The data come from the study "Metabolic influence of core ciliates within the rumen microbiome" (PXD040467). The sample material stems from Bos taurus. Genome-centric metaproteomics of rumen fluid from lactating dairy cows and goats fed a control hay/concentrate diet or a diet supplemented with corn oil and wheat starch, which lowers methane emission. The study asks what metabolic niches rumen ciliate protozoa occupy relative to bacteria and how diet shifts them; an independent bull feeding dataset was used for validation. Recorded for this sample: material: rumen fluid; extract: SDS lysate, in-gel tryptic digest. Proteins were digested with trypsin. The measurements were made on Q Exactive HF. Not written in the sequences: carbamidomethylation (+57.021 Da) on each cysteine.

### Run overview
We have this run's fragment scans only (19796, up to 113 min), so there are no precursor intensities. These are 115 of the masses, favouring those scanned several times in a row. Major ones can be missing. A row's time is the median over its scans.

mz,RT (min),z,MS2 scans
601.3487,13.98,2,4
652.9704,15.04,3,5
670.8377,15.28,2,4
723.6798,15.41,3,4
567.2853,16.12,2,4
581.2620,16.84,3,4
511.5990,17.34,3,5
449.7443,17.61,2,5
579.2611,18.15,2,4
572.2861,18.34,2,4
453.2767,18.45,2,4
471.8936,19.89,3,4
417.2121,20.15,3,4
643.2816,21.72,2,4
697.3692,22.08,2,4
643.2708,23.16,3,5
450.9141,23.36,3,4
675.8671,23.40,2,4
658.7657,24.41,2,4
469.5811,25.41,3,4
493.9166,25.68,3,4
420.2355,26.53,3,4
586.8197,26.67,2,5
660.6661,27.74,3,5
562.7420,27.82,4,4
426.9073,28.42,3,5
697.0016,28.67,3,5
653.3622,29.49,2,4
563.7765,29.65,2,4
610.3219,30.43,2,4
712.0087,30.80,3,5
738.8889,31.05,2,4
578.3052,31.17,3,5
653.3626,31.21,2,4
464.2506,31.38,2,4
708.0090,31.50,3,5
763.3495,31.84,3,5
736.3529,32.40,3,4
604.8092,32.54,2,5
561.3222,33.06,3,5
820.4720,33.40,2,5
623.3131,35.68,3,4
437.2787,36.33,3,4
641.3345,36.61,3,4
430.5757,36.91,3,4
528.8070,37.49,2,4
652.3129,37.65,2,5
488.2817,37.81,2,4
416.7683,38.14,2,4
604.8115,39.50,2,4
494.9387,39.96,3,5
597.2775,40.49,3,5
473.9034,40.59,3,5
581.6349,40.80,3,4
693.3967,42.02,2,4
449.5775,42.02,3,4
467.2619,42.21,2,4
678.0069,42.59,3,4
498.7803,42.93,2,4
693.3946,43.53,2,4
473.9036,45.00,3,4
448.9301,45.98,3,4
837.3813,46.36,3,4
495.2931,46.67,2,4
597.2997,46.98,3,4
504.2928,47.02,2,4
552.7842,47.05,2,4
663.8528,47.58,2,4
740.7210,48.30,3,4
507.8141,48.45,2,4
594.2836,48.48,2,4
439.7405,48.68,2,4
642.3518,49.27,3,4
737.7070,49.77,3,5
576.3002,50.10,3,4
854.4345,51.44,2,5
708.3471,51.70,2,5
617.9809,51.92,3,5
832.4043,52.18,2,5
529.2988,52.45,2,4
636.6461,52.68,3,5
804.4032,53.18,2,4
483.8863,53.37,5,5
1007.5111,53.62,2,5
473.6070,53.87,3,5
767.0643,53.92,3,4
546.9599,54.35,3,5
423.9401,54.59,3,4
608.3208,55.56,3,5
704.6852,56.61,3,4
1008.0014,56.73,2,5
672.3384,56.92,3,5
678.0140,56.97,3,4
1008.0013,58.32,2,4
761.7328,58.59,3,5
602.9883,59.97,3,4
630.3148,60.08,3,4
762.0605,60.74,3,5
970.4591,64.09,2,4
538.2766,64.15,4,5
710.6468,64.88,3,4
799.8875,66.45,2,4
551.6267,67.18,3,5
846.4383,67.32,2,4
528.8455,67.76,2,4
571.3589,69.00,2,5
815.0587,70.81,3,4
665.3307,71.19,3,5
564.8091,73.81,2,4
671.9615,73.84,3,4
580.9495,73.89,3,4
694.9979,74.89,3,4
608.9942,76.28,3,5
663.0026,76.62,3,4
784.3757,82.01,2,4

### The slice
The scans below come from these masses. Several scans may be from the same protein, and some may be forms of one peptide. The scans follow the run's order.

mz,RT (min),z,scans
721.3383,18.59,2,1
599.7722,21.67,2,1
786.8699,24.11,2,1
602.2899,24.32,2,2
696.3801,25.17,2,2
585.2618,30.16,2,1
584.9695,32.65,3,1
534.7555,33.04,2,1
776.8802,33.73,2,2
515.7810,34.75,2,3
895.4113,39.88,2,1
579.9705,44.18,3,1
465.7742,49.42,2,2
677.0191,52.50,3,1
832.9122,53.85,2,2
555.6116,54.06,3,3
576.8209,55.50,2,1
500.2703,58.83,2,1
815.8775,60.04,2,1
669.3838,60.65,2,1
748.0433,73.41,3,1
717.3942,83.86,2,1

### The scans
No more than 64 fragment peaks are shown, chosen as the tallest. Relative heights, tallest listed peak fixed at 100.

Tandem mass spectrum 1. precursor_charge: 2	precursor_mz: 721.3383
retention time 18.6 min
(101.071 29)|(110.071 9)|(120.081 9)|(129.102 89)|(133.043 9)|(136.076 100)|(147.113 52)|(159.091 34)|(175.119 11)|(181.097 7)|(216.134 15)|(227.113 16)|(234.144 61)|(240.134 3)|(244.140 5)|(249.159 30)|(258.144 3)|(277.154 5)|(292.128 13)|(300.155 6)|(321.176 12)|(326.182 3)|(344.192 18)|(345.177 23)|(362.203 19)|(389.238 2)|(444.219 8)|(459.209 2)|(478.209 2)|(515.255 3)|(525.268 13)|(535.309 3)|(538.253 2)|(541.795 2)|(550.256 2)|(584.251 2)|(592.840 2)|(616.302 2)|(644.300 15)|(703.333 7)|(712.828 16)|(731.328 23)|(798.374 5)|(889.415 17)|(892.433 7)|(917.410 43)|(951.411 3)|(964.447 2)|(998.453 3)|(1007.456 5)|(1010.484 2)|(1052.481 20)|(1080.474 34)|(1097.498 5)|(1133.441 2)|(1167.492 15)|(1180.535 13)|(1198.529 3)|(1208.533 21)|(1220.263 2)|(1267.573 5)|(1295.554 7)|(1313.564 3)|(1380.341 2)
Fragment matches: 147.11 -> y1 | 234.14 -> y2 | 362.20 -> y3 | 525.27 -> y4 | 798.37 -> y6 | 998.45 -> y8 | 1198.53 -> y10 | 244.14 -> b2 | 444.22 -> b4 | 515.26 -> b5 | 644.30 -> b6 | 731.33 -> b7 | 917.41 -> b8 | 459.21 -> b8^2 | 1080.47 -> b9 | 1208.53 -> b10 | 1295.55 -> b11 | 129.10 -> y1-18 | 216.13 -> y2-18 | 344.19 -> y3-18 | 345.18 -> y3-17 | 1180.54 -> y10-18 | 227.11 -> b2-17 | 616.30 -> a6 | 703.33 -> a7 | 889.42 -> a8 | 1052.48 -> a9 | 1267.57 -> a11 | 712.83 -> parent-17^2 | 292.13 -> internal YQ | 478.21 -> internal WYQ | 101.07 -> imm. Q | 136.08 -> imm. Y | 159.09 -> imm. W
Best hit: SRAEAESWYQSK
Match probability: 99%
Alternatives: none
Protein: KRT6A protein (KRT6A, A4FV94)

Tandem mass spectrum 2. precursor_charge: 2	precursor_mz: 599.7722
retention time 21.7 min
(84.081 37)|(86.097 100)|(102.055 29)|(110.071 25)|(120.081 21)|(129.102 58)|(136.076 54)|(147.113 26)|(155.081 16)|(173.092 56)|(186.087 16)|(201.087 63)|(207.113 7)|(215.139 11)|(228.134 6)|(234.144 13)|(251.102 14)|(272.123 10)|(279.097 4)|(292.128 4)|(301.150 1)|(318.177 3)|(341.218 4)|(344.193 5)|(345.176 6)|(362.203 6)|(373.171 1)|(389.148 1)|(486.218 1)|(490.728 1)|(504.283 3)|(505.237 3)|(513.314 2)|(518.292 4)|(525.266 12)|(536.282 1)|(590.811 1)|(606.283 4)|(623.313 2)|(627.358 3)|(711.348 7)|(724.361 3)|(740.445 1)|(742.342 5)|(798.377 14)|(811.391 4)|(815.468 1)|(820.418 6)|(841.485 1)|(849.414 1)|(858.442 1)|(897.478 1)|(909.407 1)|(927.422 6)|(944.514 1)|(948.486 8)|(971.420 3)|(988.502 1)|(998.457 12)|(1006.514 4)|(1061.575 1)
Compared with scan 1, this peptide measures about 243.13 Da lighter. Shared peaks include scan 1's y1, y2, y3, y4, y6 and y8. Moved by the same mass: that scan's b4 to 201.09 (b2 here), b5 to 272.12 (b3 here).
Fragment matches: 147.11 -> y1 | 234.14 -> y2 | 362.20 -> y3 | 525.27 -> y4 | 711.35 -> y5 | 798.38 -> y6 | 927.42 -> y7 | 998.46 -> y8 | 201.09 -> b2 | 272.12 -> b3 | 129.10 -> y1-18 | 344.19 -> y3-18 | 345.18 -> y3-17 | 909.41 -> y7-18 | 490.73 -> y8-18^2 | 173.09 -> a2 | 292.13 -> internal YQ | 84.08 -> imm. K-17 | 102.06 -> imm. E | 136.08 -> imm. Y
Best hit: AEAESWYQSK
Match probability: 99%
Alternatives: none
Protein: KRT6A protein (KRT6A, A4FV94)

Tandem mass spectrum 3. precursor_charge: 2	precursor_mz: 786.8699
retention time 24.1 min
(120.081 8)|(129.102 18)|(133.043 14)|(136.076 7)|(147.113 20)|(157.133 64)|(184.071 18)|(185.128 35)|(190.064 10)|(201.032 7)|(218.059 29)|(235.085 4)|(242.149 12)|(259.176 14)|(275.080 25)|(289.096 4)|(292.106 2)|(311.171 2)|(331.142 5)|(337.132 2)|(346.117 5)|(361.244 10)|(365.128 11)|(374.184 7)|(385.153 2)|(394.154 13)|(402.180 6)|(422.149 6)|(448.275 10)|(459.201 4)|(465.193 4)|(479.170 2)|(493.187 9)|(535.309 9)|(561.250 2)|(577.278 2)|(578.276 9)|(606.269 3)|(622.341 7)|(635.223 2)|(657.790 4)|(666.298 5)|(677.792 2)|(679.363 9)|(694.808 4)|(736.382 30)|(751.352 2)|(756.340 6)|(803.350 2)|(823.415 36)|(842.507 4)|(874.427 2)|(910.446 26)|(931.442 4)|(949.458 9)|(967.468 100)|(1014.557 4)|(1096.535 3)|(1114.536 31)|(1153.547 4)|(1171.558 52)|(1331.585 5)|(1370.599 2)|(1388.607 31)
Fragment matches: 147.11 -> y1 | 361.24 -> y3 | 448.28 -> y4 | 535.31 -> y5 | 622.34 -> y6 | 679.36 -> y7 | 736.38 -> y8 | 823.42 -> y9 | 910.45 -> y10 | 967.47 -> y11 | 1114.54 -> y12 | 1171.56 -> y13 | 1331.59 -> y14 | 666.30 -> y14^2 | 1388.61 -> y15 | 694.81 -> y15^2 | 751.35 -> y16^2 | 185.13 -> b2 | 242.15 -> b3 | 402.18 -> b4 | 459.20 -> b5 | 606.27 -> b6 | 129.10 -> y1-18 | 949.46 -> y11-18 | 1096.54 -> y12-18 | 1153.55 -> y13-18 | 577.28 -> y13-18^2 | 657.79 -> y14-17^2 | 1370.60 -> y15-18 | 157.13 -> a2 | 374.18 -> a4 | 578.28 -> a6 | 190.06 -> internal GC-28 | 218.06 -> internal GC | 275.08 -> internal GCG | 331.14 -> internal IGC | 365.13 -> internal CGF | 422.15 -> internal GCGF | 120.08 -> imm. F | 133.04 -> imm. C(cam)
Best hit: AIGCGFGSSGGSSSTIK
Match probability: 99%
Alternatives: none
Protein: KRT6A protein (KRT6A, A4FV94)

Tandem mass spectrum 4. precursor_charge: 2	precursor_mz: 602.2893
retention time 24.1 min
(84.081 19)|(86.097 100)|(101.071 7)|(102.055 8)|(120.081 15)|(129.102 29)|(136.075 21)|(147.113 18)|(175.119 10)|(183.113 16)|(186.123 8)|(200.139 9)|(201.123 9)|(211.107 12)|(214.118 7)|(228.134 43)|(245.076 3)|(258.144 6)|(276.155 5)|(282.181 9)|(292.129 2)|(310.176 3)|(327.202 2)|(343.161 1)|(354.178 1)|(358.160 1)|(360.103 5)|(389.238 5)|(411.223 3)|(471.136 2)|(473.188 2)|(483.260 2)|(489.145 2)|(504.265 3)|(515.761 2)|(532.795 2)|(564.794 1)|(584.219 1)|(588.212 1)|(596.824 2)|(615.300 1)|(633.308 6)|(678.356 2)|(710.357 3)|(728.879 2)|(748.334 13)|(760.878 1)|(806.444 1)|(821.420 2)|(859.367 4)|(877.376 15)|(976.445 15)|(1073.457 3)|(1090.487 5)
Fragment matches: 147.11 -> y1 | 276.16 -> y2 | 389.24 -> y3 | 504.27 -> y4 | 633.31 -> y5 | 748.33 -> y6 | 877.38 -> y7 | 976.45 -> y8 | 1090.49 -> y9 | 228.13 -> b2 | 327.20 -> b3 | 129.10 -> y1-18 | 258.14 -> y2-18 | 615.30 -> y5-18 | 859.37 -> y7-18 | 1073.46 -> y9-17 | 211.11 -> b2-17 | 310.18 -> b3-17 | 200.14 -> a2 | 186.12 -> internal NV-28 | 214.12 -> internal NV | 245.08 -> internal ED | 343.16 -> internal NVE | 358.16 -> internal EDL | 360.10 -> internal DED | 473.19 -> internal VEDE | 489.15 -> internal EDED | 84.08 -> imm. K-17 | 86.10 -> imm. L/I | 102.06 -> imm. E
Best hit: LNVEDEDLEK
Match probability: 99%
Alternatives: none
Protein: Odorant-binding protein (P07435)

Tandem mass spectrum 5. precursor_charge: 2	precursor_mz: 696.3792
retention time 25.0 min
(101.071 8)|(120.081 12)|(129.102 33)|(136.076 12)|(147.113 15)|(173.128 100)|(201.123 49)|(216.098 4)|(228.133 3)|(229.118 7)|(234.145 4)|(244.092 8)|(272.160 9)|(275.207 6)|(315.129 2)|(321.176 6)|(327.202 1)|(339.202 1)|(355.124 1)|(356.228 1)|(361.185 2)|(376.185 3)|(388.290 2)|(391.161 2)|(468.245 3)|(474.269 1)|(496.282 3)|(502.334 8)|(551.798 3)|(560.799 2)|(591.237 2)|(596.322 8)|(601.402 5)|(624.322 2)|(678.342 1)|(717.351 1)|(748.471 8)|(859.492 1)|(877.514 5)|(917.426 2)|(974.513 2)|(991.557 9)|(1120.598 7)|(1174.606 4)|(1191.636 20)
Fragment matches: 147.11 -> y1 | 275.21 -> y2 | 388.29 -> y3 | 502.33 -> y4 | 601.40 -> y5 | 748.47 -> y6 | 877.51 -> y7 | 991.56 -> y8 | 496.28 -> y8^2 | 1120.60 -> y9 | 560.80 -> y9^2 | 1191.64 -> y10 | 596.32 -> y10^2 | 201.12 -> b2 | 272.16 -> b3 | 129.10 -> y1-18 | 551.80 -> y9-18^2 | 1174.61 -> y10-17 | 173.13 -> a2 | 216.10 -> internal EN-28 | 228.13 -> internal NL | 244.09 -> internal EN | 315.13 -> internal AEN | 327.20 -> internal VNL | 356.23 -> internal NLK | 361.19 -> internal FVN | 376.19 -> internal EFV | 391.16 -> internal NEF | 474.27 -> internal FVNL | 120.08 -> imm. F
Best hit: TVAENEFVNLKK
Match probability: 99%
Alternatives: none
Protein: KRT6A protein (KRT6A, A4FV94)

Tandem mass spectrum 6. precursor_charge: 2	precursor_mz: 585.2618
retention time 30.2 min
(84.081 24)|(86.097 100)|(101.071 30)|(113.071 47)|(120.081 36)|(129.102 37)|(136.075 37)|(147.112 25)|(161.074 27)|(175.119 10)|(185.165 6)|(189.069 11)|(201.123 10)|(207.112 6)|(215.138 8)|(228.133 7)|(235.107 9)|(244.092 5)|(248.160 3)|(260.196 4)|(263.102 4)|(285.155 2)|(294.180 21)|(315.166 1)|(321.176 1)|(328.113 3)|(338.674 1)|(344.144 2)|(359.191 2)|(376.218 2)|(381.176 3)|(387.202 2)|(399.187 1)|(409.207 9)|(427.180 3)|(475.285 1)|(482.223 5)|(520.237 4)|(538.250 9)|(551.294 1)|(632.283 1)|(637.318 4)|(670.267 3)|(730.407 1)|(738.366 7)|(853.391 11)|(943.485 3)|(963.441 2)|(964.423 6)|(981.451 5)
Fragment matches: 147.11 -> y1 | 294.18 -> y2 | 409.21 -> y3 | 538.25 -> y4 | 637.32 -> y5 | 738.37 -> y6 | 853.39 -> y7 | 981.45 -> y8 | 189.07 -> b2 | 129.10 -> y1-18 | 520.24 -> y4-18 | 963.44 -> y8-18 | 964.42 -> y8-17 | 482.22 -> y8-18^2 | 161.07 -> a2 | 344.14 -> internal VED | 84.08 -> imm. K-17 | 101.07 -> imm. Q | 120.08 -> imm. F
Best hit: GMQDTVEDFK
Match probability: 99%
Alternatives: none
Protein: KRT6A protein (KRT6A, A4FV94)
Probable co-eluting peptide: INGFTYVQTK [z=2] - 228.13 -> b2 | 248.16 -> y2 | 285.16 -> b3 | 376.22 -> y3 | 475.29 -> y4 | 943.49 -> y8

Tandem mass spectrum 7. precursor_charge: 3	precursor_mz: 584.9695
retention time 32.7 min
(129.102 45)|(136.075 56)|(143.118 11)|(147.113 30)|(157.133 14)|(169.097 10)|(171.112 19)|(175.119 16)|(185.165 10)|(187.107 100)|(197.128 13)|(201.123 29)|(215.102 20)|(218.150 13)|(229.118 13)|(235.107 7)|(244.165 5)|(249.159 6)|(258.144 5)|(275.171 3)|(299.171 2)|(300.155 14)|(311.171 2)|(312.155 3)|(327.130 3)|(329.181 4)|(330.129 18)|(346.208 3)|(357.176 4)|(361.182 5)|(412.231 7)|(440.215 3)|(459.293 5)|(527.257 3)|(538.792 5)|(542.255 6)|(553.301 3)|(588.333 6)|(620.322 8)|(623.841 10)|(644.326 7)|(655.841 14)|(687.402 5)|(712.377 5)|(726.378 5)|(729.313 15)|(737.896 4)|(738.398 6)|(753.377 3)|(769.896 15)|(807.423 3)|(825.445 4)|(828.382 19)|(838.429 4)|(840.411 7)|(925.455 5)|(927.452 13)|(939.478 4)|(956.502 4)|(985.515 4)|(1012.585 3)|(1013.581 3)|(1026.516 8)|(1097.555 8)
Fragment matches: 147.11 -> y1 | 218.15 -> y2 | 346.21 -> y3 | 459.29 -> y4 | 588.33 -> y5 | 687.40 -> y6 | 538.79 -> y9^2 | 620.32 -> y10^2 | 655.84 -> y11^2 | 712.38 -> y12^2 | 769.90 -> y13^2 | 215.10 -> b2 | 330.13 -> b3 | 129.10 -> y1-18 | 201.12 -> y2-17 | 329.18 -> y3-17 | 623.84 -> y11-64^2 | 737.90 -> y13-64^2 | 187.11 -> a2 | 229.12 -> internal DI | 235.11 -> internal AY | 300.16 -> internal DIA | 136.08 -> imm. Y | 738.40 -> y13-64^2 isotope
Best hit: DVDIAYM(+15.99)NKVELQAK
Match probability: 99%
Alternatives: none
Protein: a variant or close relative of KRT6A protein (KRT6A, A4FV94)

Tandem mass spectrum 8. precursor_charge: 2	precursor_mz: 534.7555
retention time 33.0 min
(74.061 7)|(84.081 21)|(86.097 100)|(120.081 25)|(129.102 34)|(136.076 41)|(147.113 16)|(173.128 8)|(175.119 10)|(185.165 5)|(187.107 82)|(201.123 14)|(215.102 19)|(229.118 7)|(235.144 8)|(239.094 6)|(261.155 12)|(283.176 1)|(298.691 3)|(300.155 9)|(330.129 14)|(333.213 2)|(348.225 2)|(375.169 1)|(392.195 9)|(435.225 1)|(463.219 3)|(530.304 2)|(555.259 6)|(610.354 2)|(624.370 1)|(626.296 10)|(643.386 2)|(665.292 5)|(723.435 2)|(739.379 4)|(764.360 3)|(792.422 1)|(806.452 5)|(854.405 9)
Compared with scan 7, this peptide measures about 684.39 Da lighter. Shared peaks include scan 7's b2, b3 and y1.
Fragment matches: 147.11 -> y1 | 261.16 -> y2 | 392.20 -> y3 | 555.26 -> y4 | 626.30 -> y5 | 739.38 -> y6 | 854.41 -> y7 | 215.10 -> b2 | 330.13 -> b3 | 129.10 -> y1-18 | 375.17 -> y3-17 | 187.11 -> a2 | 201.12 -> internal DI-28 | 229.12 -> internal DI | 300.16 -> internal DIA | 463.22 -> internal DIAY | 84.08 -> imm. K-17 | 86.10 -> imm. L/I | 136.08 -> imm. Y
Best hit: DVDIAYMNK
Match probability: 99%
Alternatives: none
Protein: a variant or close relative of KRT6A protein (KRT6A, A4FV94)

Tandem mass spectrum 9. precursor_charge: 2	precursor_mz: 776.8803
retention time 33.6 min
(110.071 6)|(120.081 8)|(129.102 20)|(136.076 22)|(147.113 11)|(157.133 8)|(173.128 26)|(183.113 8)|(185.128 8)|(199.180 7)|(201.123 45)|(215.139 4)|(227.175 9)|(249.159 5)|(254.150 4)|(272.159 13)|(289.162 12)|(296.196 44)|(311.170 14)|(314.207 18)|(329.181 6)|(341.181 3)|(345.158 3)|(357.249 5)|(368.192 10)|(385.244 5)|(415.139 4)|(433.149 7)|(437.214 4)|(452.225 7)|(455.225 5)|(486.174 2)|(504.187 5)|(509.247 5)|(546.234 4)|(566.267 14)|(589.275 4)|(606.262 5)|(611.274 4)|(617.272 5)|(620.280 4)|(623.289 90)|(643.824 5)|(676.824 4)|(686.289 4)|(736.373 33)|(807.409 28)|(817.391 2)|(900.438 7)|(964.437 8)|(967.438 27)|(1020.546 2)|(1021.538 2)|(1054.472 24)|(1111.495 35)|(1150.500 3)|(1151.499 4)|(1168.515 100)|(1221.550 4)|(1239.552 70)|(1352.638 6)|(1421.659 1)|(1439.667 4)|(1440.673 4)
Fragment matches: 289.16 -> y3 | 452.23 -> y4 | 509.25 -> y5 | 566.27 -> y6 | 623.29 -> y7 | 736.37 -> y8 | 807.41 -> y9 | 967.44 -> y10 | 1054.47 -> y11 | 1111.50 -> y12 | 1168.52 -> y13 | 1239.55 -> y14 | 620.28 -> y14^2 | 1352.64 -> y15 | 676.82 -> y15^2 | 1439.67 -> y16 | 201.12 -> b2 | 314.21 -> b3 | 385.24 -> b4 | 817.39 -> b9 | 606.26 -> y7-17 | 1150.50 -> y13-18 | 1151.50 -> y13-17 | 1221.55 -> y14-18 | 611.27 -> y14-18^2 | 1421.66 -> y16-18 | 183.11 -> b2-18 | 296.20 -> b3-18 | 173.13 -> a2 | 357.25 -> a4 | 157.13 -> internal IA-28 | 185.13 -> internal IA | 254.15 -> internal SIA-18 | 272.16 -> internal SIA | 329.18 -> internal SIAG | 345.16 -> internal CAI | 136.08 -> imm. Y | 1440.67 -> y16 isotope
Best hit: ISIAGGSCAIGGGYGGR
Match probability: 99%
Alternatives: none
Protein: KRT6A protein (KRT6A, A4FV94)

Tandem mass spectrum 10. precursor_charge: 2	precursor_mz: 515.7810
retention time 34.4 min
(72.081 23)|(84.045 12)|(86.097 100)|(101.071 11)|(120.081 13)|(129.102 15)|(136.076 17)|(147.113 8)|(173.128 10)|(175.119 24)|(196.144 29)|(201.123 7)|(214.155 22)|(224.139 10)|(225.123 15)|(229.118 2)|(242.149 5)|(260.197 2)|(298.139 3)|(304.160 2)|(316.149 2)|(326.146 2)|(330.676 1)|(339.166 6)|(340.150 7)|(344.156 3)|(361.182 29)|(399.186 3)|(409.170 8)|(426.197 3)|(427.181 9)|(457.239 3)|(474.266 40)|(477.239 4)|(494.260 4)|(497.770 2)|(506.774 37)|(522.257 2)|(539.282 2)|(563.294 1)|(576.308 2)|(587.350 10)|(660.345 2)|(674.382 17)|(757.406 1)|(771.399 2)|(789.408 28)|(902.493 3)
Fragment matches: 175.12 -> y1 | 304.16 -> y2 | 361.18 -> y3 | 474.27 -> y4 | 587.35 -> y5 | 674.38 -> y6 | 789.41 -> y7 | 902.49 -> y8 | 242.15 -> b2 | 344.16 -> y3-17 | 457.24 -> y4-17 | 771.40 -> y7-18 | 224.14 -> b2-18 | 225.12 -> b2-17 | 339.17 -> b3-18 | 340.15 -> b3-17 | 426.20 -> b4-18 | 427.18 -> b4-17 | 539.28 -> b5-18 | 101.07 -> a1 | 214.16 -> a2 | 506.77 -> parent-18^2 | 173.13 -> internal SI-28 | 201.12 -> internal SI | 229.12 -> internal LD | 298.14 -> internal LDS-18 | 316.15 -> internal LDS | 84.05 -> imm. E-18 | 86.10 -> imm. L/I
Best hit: QLDSILGER
Match probability: 50%
Alternatives: QLDSLLGER (confidence 50%)
The sequence fits with Ile and with Leu.
Protein: KRT6A protein (KRT6A, A4FV94)

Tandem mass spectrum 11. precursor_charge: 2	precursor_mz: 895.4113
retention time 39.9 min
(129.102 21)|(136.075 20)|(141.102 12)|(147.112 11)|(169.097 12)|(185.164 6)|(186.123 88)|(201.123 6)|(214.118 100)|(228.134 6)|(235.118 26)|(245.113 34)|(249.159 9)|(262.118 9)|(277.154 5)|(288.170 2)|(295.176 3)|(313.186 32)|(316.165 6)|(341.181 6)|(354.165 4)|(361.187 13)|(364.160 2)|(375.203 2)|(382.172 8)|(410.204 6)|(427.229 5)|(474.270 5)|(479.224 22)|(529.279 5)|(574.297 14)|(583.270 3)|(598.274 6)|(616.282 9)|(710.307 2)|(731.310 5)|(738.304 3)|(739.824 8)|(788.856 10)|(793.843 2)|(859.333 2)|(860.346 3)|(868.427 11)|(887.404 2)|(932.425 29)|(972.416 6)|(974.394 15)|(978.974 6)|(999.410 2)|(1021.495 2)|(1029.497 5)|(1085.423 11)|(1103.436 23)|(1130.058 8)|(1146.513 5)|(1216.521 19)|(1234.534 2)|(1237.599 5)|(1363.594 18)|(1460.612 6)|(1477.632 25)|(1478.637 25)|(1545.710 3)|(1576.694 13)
Fragment matches: 245.11 -> y2 | 382.17 -> y3 | 479.22 -> y4 | 616.28 -> y5 | 731.31 -> y6 | 860.35 -> y7 | 974.39 -> y8 | 1103.44 -> y9 | 1216.52 -> y10 | 1363.59 -> y11 | 1477.63 -> y12 | 1576.69 -> y13 | 788.86 -> y13^2 | 214.12 -> b2 | 313.19 -> b3 | 427.23 -> b4 | 574.30 -> b5 | 1545.71 -> b13 | 364.16 -> y3-18 | 598.27 -> y5-18 | 1085.42 -> y9-18 | 1460.61 -> y12-17 | 295.18 -> b3-18 | 410.20 -> b4-17 | 186.12 -> a2 | 235.12 -> internal HP | 262.12 -> internal NF | 361.19 -> internal VNF | 375.20 -> internal NFL | 474.27 -> internal VNFL | 1478.64 -> y12 isotope
Best hit: NVVNFLENEDHPHPE
Match probability: 99%
Alternatives: none
Protein: Odorant-binding protein (P07435)

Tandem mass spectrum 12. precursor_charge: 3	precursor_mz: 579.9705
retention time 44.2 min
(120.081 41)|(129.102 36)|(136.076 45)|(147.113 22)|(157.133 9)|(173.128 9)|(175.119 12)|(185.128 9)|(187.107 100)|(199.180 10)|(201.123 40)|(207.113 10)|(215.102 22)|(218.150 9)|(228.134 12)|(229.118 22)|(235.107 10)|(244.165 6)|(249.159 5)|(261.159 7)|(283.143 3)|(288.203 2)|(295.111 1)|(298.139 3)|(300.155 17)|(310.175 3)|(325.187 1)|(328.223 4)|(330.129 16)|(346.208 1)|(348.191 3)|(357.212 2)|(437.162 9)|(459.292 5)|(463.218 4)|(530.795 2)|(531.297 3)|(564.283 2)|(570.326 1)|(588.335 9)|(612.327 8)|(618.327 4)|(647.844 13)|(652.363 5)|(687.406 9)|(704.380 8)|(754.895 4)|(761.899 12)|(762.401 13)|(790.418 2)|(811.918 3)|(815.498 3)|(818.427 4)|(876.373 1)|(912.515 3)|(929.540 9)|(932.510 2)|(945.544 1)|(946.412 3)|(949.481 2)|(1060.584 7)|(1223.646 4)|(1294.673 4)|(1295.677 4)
Fragment matches: 147.11 -> y1 | 218.15 -> y2 | 346.21 -> y3 | 459.29 -> y4 | 588.34 -> y5 | 687.41 -> y6 | 815.50 -> y7 | 929.54 -> y8 | 1060.58 -> y9 | 530.80 -> y9^2 | 1223.65 -> y10 | 612.33 -> y10^2 | 1294.67 -> y11 | 647.84 -> y11^2 | 704.38 -> y12^2 | 761.90 -> y13^2 | 215.10 -> b2 | 330.13 -> b3 | 129.10 -> y1-18 | 201.12 -> y2-17 | 570.33 -> y5-18 | 912.52 -> y8-17 | 187.11 -> a2 | 157.13 -> internal IA-28 | 185.13 -> internal IA | 207.11 -> internal AY-28 | 229.12 -> internal DI | 235.11 -> internal AY | 295.11 -> internal YM | 300.16 -> internal DIA | 348.19 -> internal IAY | 357.21 -> internal KVE | 463.22 -> internal DIAY | 136.08 -> imm. Y | 531.30 -> y9^2 isotope | 762.40 -> y13^2 isotope | 1295.68 -> y11 isotope
Best hit: DVDIAYMNKVELQAK selected as M+1
Match probability: 99%
Alternatives: none
Protein: a variant or close relative of KRT6A protein (KRT6A, A4FV94)

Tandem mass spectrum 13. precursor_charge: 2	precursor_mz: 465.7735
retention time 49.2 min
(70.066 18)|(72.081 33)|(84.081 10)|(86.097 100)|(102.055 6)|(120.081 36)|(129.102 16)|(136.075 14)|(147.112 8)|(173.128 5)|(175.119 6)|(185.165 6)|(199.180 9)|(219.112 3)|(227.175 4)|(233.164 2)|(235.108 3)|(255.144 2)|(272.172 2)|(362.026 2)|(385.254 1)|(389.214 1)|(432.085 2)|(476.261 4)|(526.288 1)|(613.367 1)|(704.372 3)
Fragment matches: -
Best hit: no confident match

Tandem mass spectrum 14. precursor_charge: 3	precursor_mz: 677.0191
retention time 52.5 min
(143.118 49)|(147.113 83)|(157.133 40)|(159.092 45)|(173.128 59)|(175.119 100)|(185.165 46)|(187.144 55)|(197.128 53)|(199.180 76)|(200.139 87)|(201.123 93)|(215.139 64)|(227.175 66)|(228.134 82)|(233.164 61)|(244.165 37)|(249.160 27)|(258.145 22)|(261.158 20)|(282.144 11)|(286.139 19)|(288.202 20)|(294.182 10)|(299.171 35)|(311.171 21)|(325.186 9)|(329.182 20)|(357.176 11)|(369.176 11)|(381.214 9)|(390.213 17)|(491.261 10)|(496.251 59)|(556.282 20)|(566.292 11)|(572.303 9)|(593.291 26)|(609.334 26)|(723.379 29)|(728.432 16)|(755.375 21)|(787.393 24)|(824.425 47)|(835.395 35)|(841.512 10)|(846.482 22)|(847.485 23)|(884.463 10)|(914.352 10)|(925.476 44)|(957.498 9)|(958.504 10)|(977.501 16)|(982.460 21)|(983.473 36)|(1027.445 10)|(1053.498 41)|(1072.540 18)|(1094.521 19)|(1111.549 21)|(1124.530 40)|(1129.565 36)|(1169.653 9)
Fragment matches: 175.12 -> y1 | 496.25 -> y4 | 609.33 -> y5 | 723.38 -> y6 | 824.43 -> y7 | 925.48 -> y8 | 1072.54 -> y9 | 1129.57 -> y10 | 572.30 -> b6 | 787.39 -> b8 | 957.50 -> b10 | 1111.55 -> y10-18 | 556.28 -> y10-18^2 | 299.17 -> internal QLG | 311.17 -> internal ISQ-18 | 329.18 -> internal ISQ | 958.50 -> b10 isotope
Best hit: DKGASISQLGFTTNLSAYR
Match probability: 99%
Alternatives: none
Protein: Choline transporter-like protein 4 (SLC44A4, A3KMY4)

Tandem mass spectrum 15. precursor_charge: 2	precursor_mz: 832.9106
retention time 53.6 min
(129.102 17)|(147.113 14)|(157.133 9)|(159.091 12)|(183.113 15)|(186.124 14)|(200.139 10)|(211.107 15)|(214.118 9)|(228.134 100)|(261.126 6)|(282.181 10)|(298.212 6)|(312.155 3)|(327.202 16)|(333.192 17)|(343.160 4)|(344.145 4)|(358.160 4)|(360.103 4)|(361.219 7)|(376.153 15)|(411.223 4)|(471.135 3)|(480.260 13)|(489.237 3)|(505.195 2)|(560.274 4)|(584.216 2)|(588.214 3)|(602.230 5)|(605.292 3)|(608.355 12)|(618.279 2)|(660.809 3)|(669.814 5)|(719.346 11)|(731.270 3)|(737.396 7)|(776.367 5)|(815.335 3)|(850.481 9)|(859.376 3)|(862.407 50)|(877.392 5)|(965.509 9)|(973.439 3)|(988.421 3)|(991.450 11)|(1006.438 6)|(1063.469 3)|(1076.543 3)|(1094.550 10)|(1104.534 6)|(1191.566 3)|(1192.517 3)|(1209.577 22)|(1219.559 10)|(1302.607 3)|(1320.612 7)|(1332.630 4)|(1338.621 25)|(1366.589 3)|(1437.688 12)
Relative to scan 4, this peptide measures about 461.24 Da heavier. The peaks in common include that scan's b2, b3 and y1. Shifted by that mass: scan 4's y2 to 737.40 (y5 here), y3 to 850.48 (y6 here), y4 to 965.51 (y7 here), y5 to 1094.55 (y8 here), y6 to 1209.58 (y9 here).
Fragment matches: 147.11 -> y1 | 333.19 -> y2 | 480.26 -> y3 | 608.36 -> y4 | 737.40 -> y5 | 850.48 -> y6 | 965.51 -> y7 | 1094.55 -> y8 | 1209.58 -> y9 | 605.29 -> y9^2 | 1338.62 -> y10 | 669.81 -> y10^2 | 1437.69 -> y11 | 719.35 -> y11^2 | 776.37 -> y12^2 | 228.13 -> b2 | 327.20 -> b3 | 815.34 -> b7 | 1332.63 -> b11 | 129.10 -> y1-18 | 1076.54 -> y8-18 | 1191.57 -> y9-18 | 1320.61 -> y10-18 | 660.81 -> y10-18^2 | 211.11 -> b2-17 | 200.14 -> a2 | 186.12 -> internal NV-28 | 214.12 -> internal NV | 343.16 -> internal NVE | 344.15 -> internal VED | 358.16 -> internal EDL | 360.10 -> internal DED | 159.09 -> imm. W
Best hit: LNVEDEDLEKFWK
Match probability: 99%
Alternatives: none
Protein: Odorant-binding protein (P07435)

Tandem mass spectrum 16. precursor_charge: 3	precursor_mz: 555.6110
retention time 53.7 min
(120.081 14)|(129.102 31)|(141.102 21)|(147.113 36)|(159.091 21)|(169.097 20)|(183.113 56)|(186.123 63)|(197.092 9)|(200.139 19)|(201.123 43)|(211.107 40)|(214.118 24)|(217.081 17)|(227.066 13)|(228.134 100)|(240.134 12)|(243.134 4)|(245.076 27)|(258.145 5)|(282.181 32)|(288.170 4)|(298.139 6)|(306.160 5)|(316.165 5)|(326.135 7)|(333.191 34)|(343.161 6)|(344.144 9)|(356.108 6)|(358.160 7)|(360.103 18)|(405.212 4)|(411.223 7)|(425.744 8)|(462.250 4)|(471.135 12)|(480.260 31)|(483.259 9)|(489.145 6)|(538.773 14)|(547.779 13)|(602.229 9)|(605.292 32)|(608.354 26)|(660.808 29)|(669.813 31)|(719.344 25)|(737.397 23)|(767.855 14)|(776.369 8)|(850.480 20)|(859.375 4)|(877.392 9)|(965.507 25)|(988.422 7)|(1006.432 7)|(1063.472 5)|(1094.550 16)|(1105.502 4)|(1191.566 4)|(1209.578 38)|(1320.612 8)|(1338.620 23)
Same neutral mass as scan 15, in a different charge state and at about the same time. Recurring here: scan 15's y7, y8, y9, y9^2, y10, y10^2, y11^2 and y12^2.
Fragment matches: 147.11 -> y1 | 333.19 -> y2 | 480.26 -> y3 | 608.35 -> y4 | 737.40 -> y5 | 850.48 -> y6 | 425.74 -> y6^2 | 965.51 -> y7 | 483.26 -> y7^2 | 1094.55 -> y8 | 547.78 -> y8^2 | 1209.58 -> y9 | 605.29 -> y9^2 | 1338.62 -> y10 | 669.81 -> y10^2 | 719.34 -> y11^2 | 776.37 -> y12^2 | 228.13 -> b2 | 129.10 -> y1-18 | 316.17 -> y2-17 | 462.25 -> y3-18 | 538.77 -> y8-18^2 | 1191.57 -> y9-18 | 1320.61 -> y10-18 | 660.81 -> y10-18^2 | 767.86 -> y12-17^2 | 211.11 -> b2-17 | 200.14 -> a2 | 186.12 -> internal NV-28 | 214.12 -> internal NV | 217.08 -> internal ED-28 | 227.07 -> internal ED-18 | 240.13 -> internal EK-18 | 243.13 -> internal LE | 245.08 -> internal ED | 258.15 -> internal EK | 326.14 -> internal VED-18 | 343.16 -> internal NVE | 344.14 -> internal VED | 358.16 -> internal EDL | 360.10 -> internal DED | 405.21 -> internal EKF | 489.15 -> internal EDED | 120.08 -> imm. F | 159.09 -> imm. W
Best hit: LNVEDEDLEKFWK
Match probability: 99%
Alternatives: none
Protein: Odorant-binding protein (P07435)

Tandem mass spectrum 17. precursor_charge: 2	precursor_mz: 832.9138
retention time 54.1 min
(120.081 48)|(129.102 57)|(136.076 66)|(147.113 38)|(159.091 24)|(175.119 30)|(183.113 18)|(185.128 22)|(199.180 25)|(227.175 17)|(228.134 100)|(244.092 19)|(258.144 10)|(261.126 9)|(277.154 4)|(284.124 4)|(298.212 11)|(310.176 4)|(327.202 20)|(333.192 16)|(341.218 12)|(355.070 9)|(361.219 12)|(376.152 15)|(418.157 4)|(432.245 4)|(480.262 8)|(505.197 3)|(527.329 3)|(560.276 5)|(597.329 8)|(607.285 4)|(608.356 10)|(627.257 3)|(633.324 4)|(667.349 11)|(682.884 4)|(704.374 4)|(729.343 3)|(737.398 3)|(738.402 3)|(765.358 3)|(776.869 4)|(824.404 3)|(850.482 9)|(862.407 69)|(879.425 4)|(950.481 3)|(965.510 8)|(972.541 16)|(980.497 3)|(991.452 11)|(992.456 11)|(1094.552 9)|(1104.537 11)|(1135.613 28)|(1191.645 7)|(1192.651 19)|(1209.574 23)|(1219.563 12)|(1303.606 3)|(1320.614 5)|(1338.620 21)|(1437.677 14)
The same neutral mass as scan 16, at another charge and at about the same time. Recurring here: that scan's y3, y4, y5, y6, y7, y8, y9 and y10.
Fragment matches: 147.11 -> y1 | 333.19 -> y2 | 480.26 -> y3 | 608.36 -> y4 | 737.40 -> y5 | 850.48 -> y6 | 965.51 -> y7 | 1094.55 -> y8 | 1209.57 -> y9 | 1338.62 -> y10 | 1437.68 -> y11 | 228.13 -> b2 | 327.20 -> b3 | 129.10 -> y1-18 | 1320.61 -> y10-18 | 310.18 -> b3-17 | 824.40 -> parent-17^2 | 120.08 -> imm. F | 159.09 -> imm. W
Best hit: LNVEDEDLEKFWK
Match probability: 99%
Alternatives: none
Protein: Odorant-binding protein (P07435)

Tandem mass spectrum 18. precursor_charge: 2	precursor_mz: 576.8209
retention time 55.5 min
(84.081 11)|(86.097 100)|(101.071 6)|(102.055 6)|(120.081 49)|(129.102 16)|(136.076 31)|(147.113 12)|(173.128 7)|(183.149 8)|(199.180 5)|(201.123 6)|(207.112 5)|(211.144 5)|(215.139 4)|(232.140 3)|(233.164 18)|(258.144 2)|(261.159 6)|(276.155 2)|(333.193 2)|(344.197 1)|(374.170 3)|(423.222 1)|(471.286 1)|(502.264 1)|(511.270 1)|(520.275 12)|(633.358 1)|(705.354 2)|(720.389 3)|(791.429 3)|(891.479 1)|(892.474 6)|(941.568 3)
Fragment matches: 147.11 -> y1 | 276.16 -> y2 | 423.22 -> y3 | 720.39 -> y6 | 791.43 -> y7 | 892.47 -> y8 | 261.16 -> b2 | 520.28 -> b5 | 633.36 -> b6 | 129.10 -> y1-18 | 258.14 -> y2-18 | 511.27 -> y9-18^2 | 344.20 -> b3-18 | 502.26 -> b5-18 | 233.16 -> a2 | 173.13 -> internal SL-28 | 183.15 -> internal LP-28 | 201.12 -> internal SL | 211.14 -> internal LP | 374.17 -> internal PFE | 84.08 -> imm. K-17 | 86.10 -> imm. L/I | 102.06 -> imm. E | 120.08 -> imm. F
Best hit: LFTASLPFEK
Match probability: 99%
Alternatives: none
Protein: Integrin subunit alpha M (ITGAM, A0AAA9TSI5)

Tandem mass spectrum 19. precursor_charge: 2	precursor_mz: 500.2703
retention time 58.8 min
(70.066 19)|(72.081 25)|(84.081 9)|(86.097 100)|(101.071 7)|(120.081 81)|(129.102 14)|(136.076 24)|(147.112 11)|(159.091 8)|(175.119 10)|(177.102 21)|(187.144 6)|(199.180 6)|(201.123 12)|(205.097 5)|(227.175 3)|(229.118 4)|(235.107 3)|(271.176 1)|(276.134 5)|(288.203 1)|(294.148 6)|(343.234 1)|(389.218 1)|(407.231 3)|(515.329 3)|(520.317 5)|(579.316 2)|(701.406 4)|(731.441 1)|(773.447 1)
Fragment matches: 147.11 -> y1 | 294.15 -> y2 | 407.23 -> y3 | 520.32 -> y4 | 205.10 -> b2 | 129.10 -> y1-18 | 343.23 -> y3-64 | 389.22 -> y3-18 | 731.44 -> y6-64 | 177.10 -> a2 | 199.18 -> internal LL-28 | 227.18 -> internal LL | 276.13 -> internal FQ | 84.08 -> imm. K-17 | 86.10 -> imm. L/I | 101.07 -> imm. Q | 120.08 -> imm. F
Best hit: GFFQLLM(+15.99)K
Match probability: 99%
Alternatives: none
Protein: Chromosome 10 C15orf48 homolog (C10H15orf48, A5PK67)

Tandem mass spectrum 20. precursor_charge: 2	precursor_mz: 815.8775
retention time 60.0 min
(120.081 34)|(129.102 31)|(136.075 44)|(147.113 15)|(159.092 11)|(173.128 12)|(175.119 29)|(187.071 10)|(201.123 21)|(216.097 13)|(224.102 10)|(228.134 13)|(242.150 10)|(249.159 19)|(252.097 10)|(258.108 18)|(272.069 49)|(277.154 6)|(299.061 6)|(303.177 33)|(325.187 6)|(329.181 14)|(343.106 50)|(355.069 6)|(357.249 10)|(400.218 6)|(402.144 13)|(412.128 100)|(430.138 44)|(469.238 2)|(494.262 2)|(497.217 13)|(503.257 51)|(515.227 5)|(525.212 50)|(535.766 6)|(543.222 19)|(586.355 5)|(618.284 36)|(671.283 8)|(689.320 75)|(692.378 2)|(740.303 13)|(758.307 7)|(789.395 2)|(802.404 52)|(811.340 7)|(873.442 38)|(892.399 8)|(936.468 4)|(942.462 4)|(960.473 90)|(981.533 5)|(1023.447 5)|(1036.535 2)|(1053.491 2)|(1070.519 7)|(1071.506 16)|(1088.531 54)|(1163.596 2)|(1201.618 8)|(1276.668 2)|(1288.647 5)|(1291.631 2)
Fragment matches: 175.12 -> y1 | 303.18 -> y2 | 503.26 -> y4 | 618.28 -> y5 | 689.32 -> y6 | 802.40 -> y7 | 873.44 -> y8 | 960.47 -> y9 | 1088.53 -> y10 | 1201.62 -> y11 | 1288.65 -> y12 | 272.07 -> b2 | 343.11 -> b3 | 430.14 -> b4 | 543.22 -> b5 | 671.28 -> b6 | 758.31 -> b7 | 942.46 -> y9-18 | 1070.52 -> y10-18 | 1071.51 -> y10-17 | 535.77 -> y10-18^2 | 412.13 -> b4-18 | 525.21 -> b5-18 | 740.30 -> b7-18 | 811.34 -> b8-18 | 402.14 -> a4 | 515.23 -> a5 | 173.13 -> internal SL-28 | 187.07 -> internal AD | 201.12 -> internal SL | 216.10 -> internal QS | 242.15 -> internal LQ | 258.11 -> internal EQ | 329.18 -> internal SLQ | 400.22 -> internal ASLQ
Best hit: (-17.03)-QCASLQSAIADAEQR
Match probability: 99%
Alternatives: none
Protein: KRT6A protein (KRT6A, A4FV94)

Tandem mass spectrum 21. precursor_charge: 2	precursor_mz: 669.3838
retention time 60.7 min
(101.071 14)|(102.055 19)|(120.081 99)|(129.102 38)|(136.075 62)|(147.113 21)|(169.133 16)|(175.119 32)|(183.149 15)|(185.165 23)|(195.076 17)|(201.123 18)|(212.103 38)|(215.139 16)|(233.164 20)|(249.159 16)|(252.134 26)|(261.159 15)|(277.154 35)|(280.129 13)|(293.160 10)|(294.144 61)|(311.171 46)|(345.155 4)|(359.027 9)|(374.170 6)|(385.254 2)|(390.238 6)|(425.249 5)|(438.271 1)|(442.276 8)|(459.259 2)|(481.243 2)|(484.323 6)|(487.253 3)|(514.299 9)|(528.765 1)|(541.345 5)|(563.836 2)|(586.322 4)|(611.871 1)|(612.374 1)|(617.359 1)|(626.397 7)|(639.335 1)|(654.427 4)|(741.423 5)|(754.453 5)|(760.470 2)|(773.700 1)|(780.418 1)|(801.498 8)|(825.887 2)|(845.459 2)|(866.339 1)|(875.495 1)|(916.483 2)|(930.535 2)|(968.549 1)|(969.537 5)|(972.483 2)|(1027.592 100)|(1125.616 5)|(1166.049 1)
Fragment matches: 175.12 -> y1 | 385.25 -> y3 | 442.28 -> y4 | 541.35 -> y5 | 654.43 -> y6 | 801.50 -> y7 | 930.54 -> y8 | 1027.59 -> y9 | 514.30 -> y9^2 | 563.84 -> y10^2 | 212.10 -> b2 | 311.17 -> b3 | 425.25 -> y4-17 | 195.08 -> b2-17 | 293.16 -> b3-18 | 294.14 -> b3-17 | 233.16 -> internal FL-28 | 261.16 -> internal FL | 374.17 -> internal PEF | 487.25 -> internal PEFL | 586.32 -> internal PEFLV | 102.06 -> imm. E | 120.08 -> imm. F
Best hit: NPVPEFLVGPIR
Match probability: 99%
Alternatives: none
Protein: Integrin subunit alpha M (ITGAM, A0AAA9TSI5)

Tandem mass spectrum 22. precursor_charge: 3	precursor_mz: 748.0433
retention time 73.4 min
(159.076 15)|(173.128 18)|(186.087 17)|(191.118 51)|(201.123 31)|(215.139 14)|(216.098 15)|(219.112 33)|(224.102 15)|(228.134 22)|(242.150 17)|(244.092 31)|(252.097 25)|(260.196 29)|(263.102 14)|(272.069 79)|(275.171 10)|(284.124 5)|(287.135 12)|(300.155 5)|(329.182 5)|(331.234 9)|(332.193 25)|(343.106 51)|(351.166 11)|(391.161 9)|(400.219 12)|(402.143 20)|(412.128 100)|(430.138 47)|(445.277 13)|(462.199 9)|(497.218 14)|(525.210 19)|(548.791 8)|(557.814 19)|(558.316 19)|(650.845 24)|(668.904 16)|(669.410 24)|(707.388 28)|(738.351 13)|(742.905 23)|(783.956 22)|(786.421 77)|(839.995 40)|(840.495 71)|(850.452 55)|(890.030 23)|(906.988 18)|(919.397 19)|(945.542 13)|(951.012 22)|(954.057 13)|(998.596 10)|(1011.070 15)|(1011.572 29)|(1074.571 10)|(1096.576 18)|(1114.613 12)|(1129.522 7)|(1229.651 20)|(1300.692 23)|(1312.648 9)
Against scan 20, this peptide measures about 611.37 Da heavier. Recurring here: scan 20's b2, b3 and b4. Moved by the same mass: scan 20's y4 to 1114.61 (y10 here), y5 to 1229.65 (y11 here), y6 to 1300.69 (y12 here).
Fragment matches: 260.20 -> y2 | 331.23 -> y3 | 1114.61 -> y10 | 557.81 -> y10^2 | 1229.65 -> y11 | 1300.69 -> y12 | 650.85 -> y12^2 | 707.39 -> y13^2 | 742.91 -> y14^2 | 786.42 -> y15^2 | 850.45 -> y16^2 | 906.99 -> y17^2 | 272.07 -> b2 | 343.11 -> b3 | 430.14 -> b4 | 412.13 -> b4-18 | 525.21 -> b5-18 | 402.14 -> a4 | 159.08 -> internal AS | 173.13 -> internal SL-28 | 201.12 -> internal SL | 216.10 -> internal QS | 242.15 -> internal LQ | 287.14 -> internal QSA | 300.16 -> internal IAD | 329.18 -> internal SLQ | 400.22 -> internal ASLQ | 558.32 -> y10^2 isotope
Best hit: (-17.03)-QCASLQSAIADAEQRGELALK
Match probability: 99%
Alternatives: none
Protein: KRT6A protein (KRT6A, A4FV94)

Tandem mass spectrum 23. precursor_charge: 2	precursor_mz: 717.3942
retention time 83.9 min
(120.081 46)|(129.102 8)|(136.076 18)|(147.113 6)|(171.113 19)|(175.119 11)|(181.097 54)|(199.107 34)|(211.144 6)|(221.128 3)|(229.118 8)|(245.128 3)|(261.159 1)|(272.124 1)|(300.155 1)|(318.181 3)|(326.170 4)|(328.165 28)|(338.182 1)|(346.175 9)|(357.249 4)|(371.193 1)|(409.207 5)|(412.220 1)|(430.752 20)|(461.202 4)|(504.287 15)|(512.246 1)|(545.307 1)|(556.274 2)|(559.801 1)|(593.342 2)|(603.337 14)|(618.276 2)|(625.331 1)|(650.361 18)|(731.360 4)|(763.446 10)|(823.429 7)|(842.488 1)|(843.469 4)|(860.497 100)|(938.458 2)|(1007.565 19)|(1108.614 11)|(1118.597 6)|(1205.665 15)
Fragment matches: 175.12 -> y1 | 593.34 -> y5 | 650.36 -> y6 | 763.45 -> y7 | 860.50 -> y8 | 430.75 -> y8^2 | 1007.57 -> y9 | 504.29 -> y9^2 | 1108.61 -> y10 | 1205.67 -> y11 | 603.34 -> y11^2 | 229.12 -> b2 | 326.17 -> b3 | 842.49 -> y8-18 | 843.47 -> y8-17 | 409.21 -> b4-18 | 556.27 -> b5-18 | 823.43 -> b8-18 | 171.11 -> internal LG | 181.10 -> internal PT-18 | 199.11 -> internal PT | 211.14 -> internal IP | 245.13 -> internal FP | 261.16 -> internal FL | 328.17 -> internal PTF-18 | 346.18 -> internal PTF | 120.08 -> imm. F
Best hit: DIPTFPLGSAFLR
Match probability: 99%
Alternatives: none
Protein: Choline transporter-like protein 4 (SLC44A4, A3KMY4)

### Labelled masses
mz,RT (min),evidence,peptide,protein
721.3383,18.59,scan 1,SRAEAESWYQSK,KRT6A
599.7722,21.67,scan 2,AEAESWYQSK,KRT6A
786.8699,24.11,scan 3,AIGCGFGSSGGSSSTIK,KRT6A
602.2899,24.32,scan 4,LNVEDEDLEK,Odorant-binding protein (P07435)
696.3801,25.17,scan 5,TVAENEFVNLKK,KRT6A
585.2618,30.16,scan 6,GMQDTVEDFK,KRT6A
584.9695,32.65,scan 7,DVDIAYM(+15.99)NKVELQAK,a variant or close relative of KRT6A
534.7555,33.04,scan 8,DVDIAYMNK,a variant or close relative of KRT6A
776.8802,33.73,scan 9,ISIAGGSCAIGGGYGGR,KRT6A
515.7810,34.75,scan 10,QLDSILGER (I or L uncertain),KRT6A
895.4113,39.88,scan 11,NVVNFLENEDHPHPE,Odorant-binding protein (P07435)
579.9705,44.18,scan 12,DVDIAYMNKVELQAK selected as M+1,a variant or close relative of KRT6A
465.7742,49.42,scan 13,unlabelled,-
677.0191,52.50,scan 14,DKGASISQLGFTTNLSAYR,SLC44A4
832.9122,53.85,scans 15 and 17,LNVEDEDLEKFWK,Odorant-binding protein (P07435)
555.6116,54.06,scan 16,LNVEDEDLEKFWK,Odorant-binding protein (P07435)
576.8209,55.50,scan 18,LFTASLPFEK,ITGAM
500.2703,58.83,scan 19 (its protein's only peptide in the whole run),GFFQLLM(+15.99)K,C10H15orf48 (rests on one peptide)
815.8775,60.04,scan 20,(-17.03)-QCASLQSAIADAEQR,KRT6A
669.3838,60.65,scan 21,NPVPEFLVGPIR,ITGAM
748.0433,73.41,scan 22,(-17.03)-QCASLQSAIADAEQRGELALK,KRT6A
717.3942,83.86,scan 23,DIPTFPLGSAFLR,SLC44A4

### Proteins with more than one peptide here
- Scans 1, 2, 3, 5, 6, 7, 8, 9, 10, 12, 20 and 22: 11 peptides of KRT6A protein (KRT6A, A4FV94) or of its close relatives.
- Scans 4, 11, 15, 16 and 17: 3 peptides of Odorant-binding protein (P07435). These scans cover residues 122-134 and 145-159 of its 159 residues.
- Scans 14 and 23: 2 peptides of Choline transporter-like protein 4 (SLC44A4, A3KMY4). These scans cover residues 283-301 and 478-490 of its 707 residues.
- Scans 18 and 21: 2 peptides of Integrin subunit alpha M (ITGAM, A0AAA9TSI5). These scans cover residues 208-219 and 759-768 of its 1152 residues.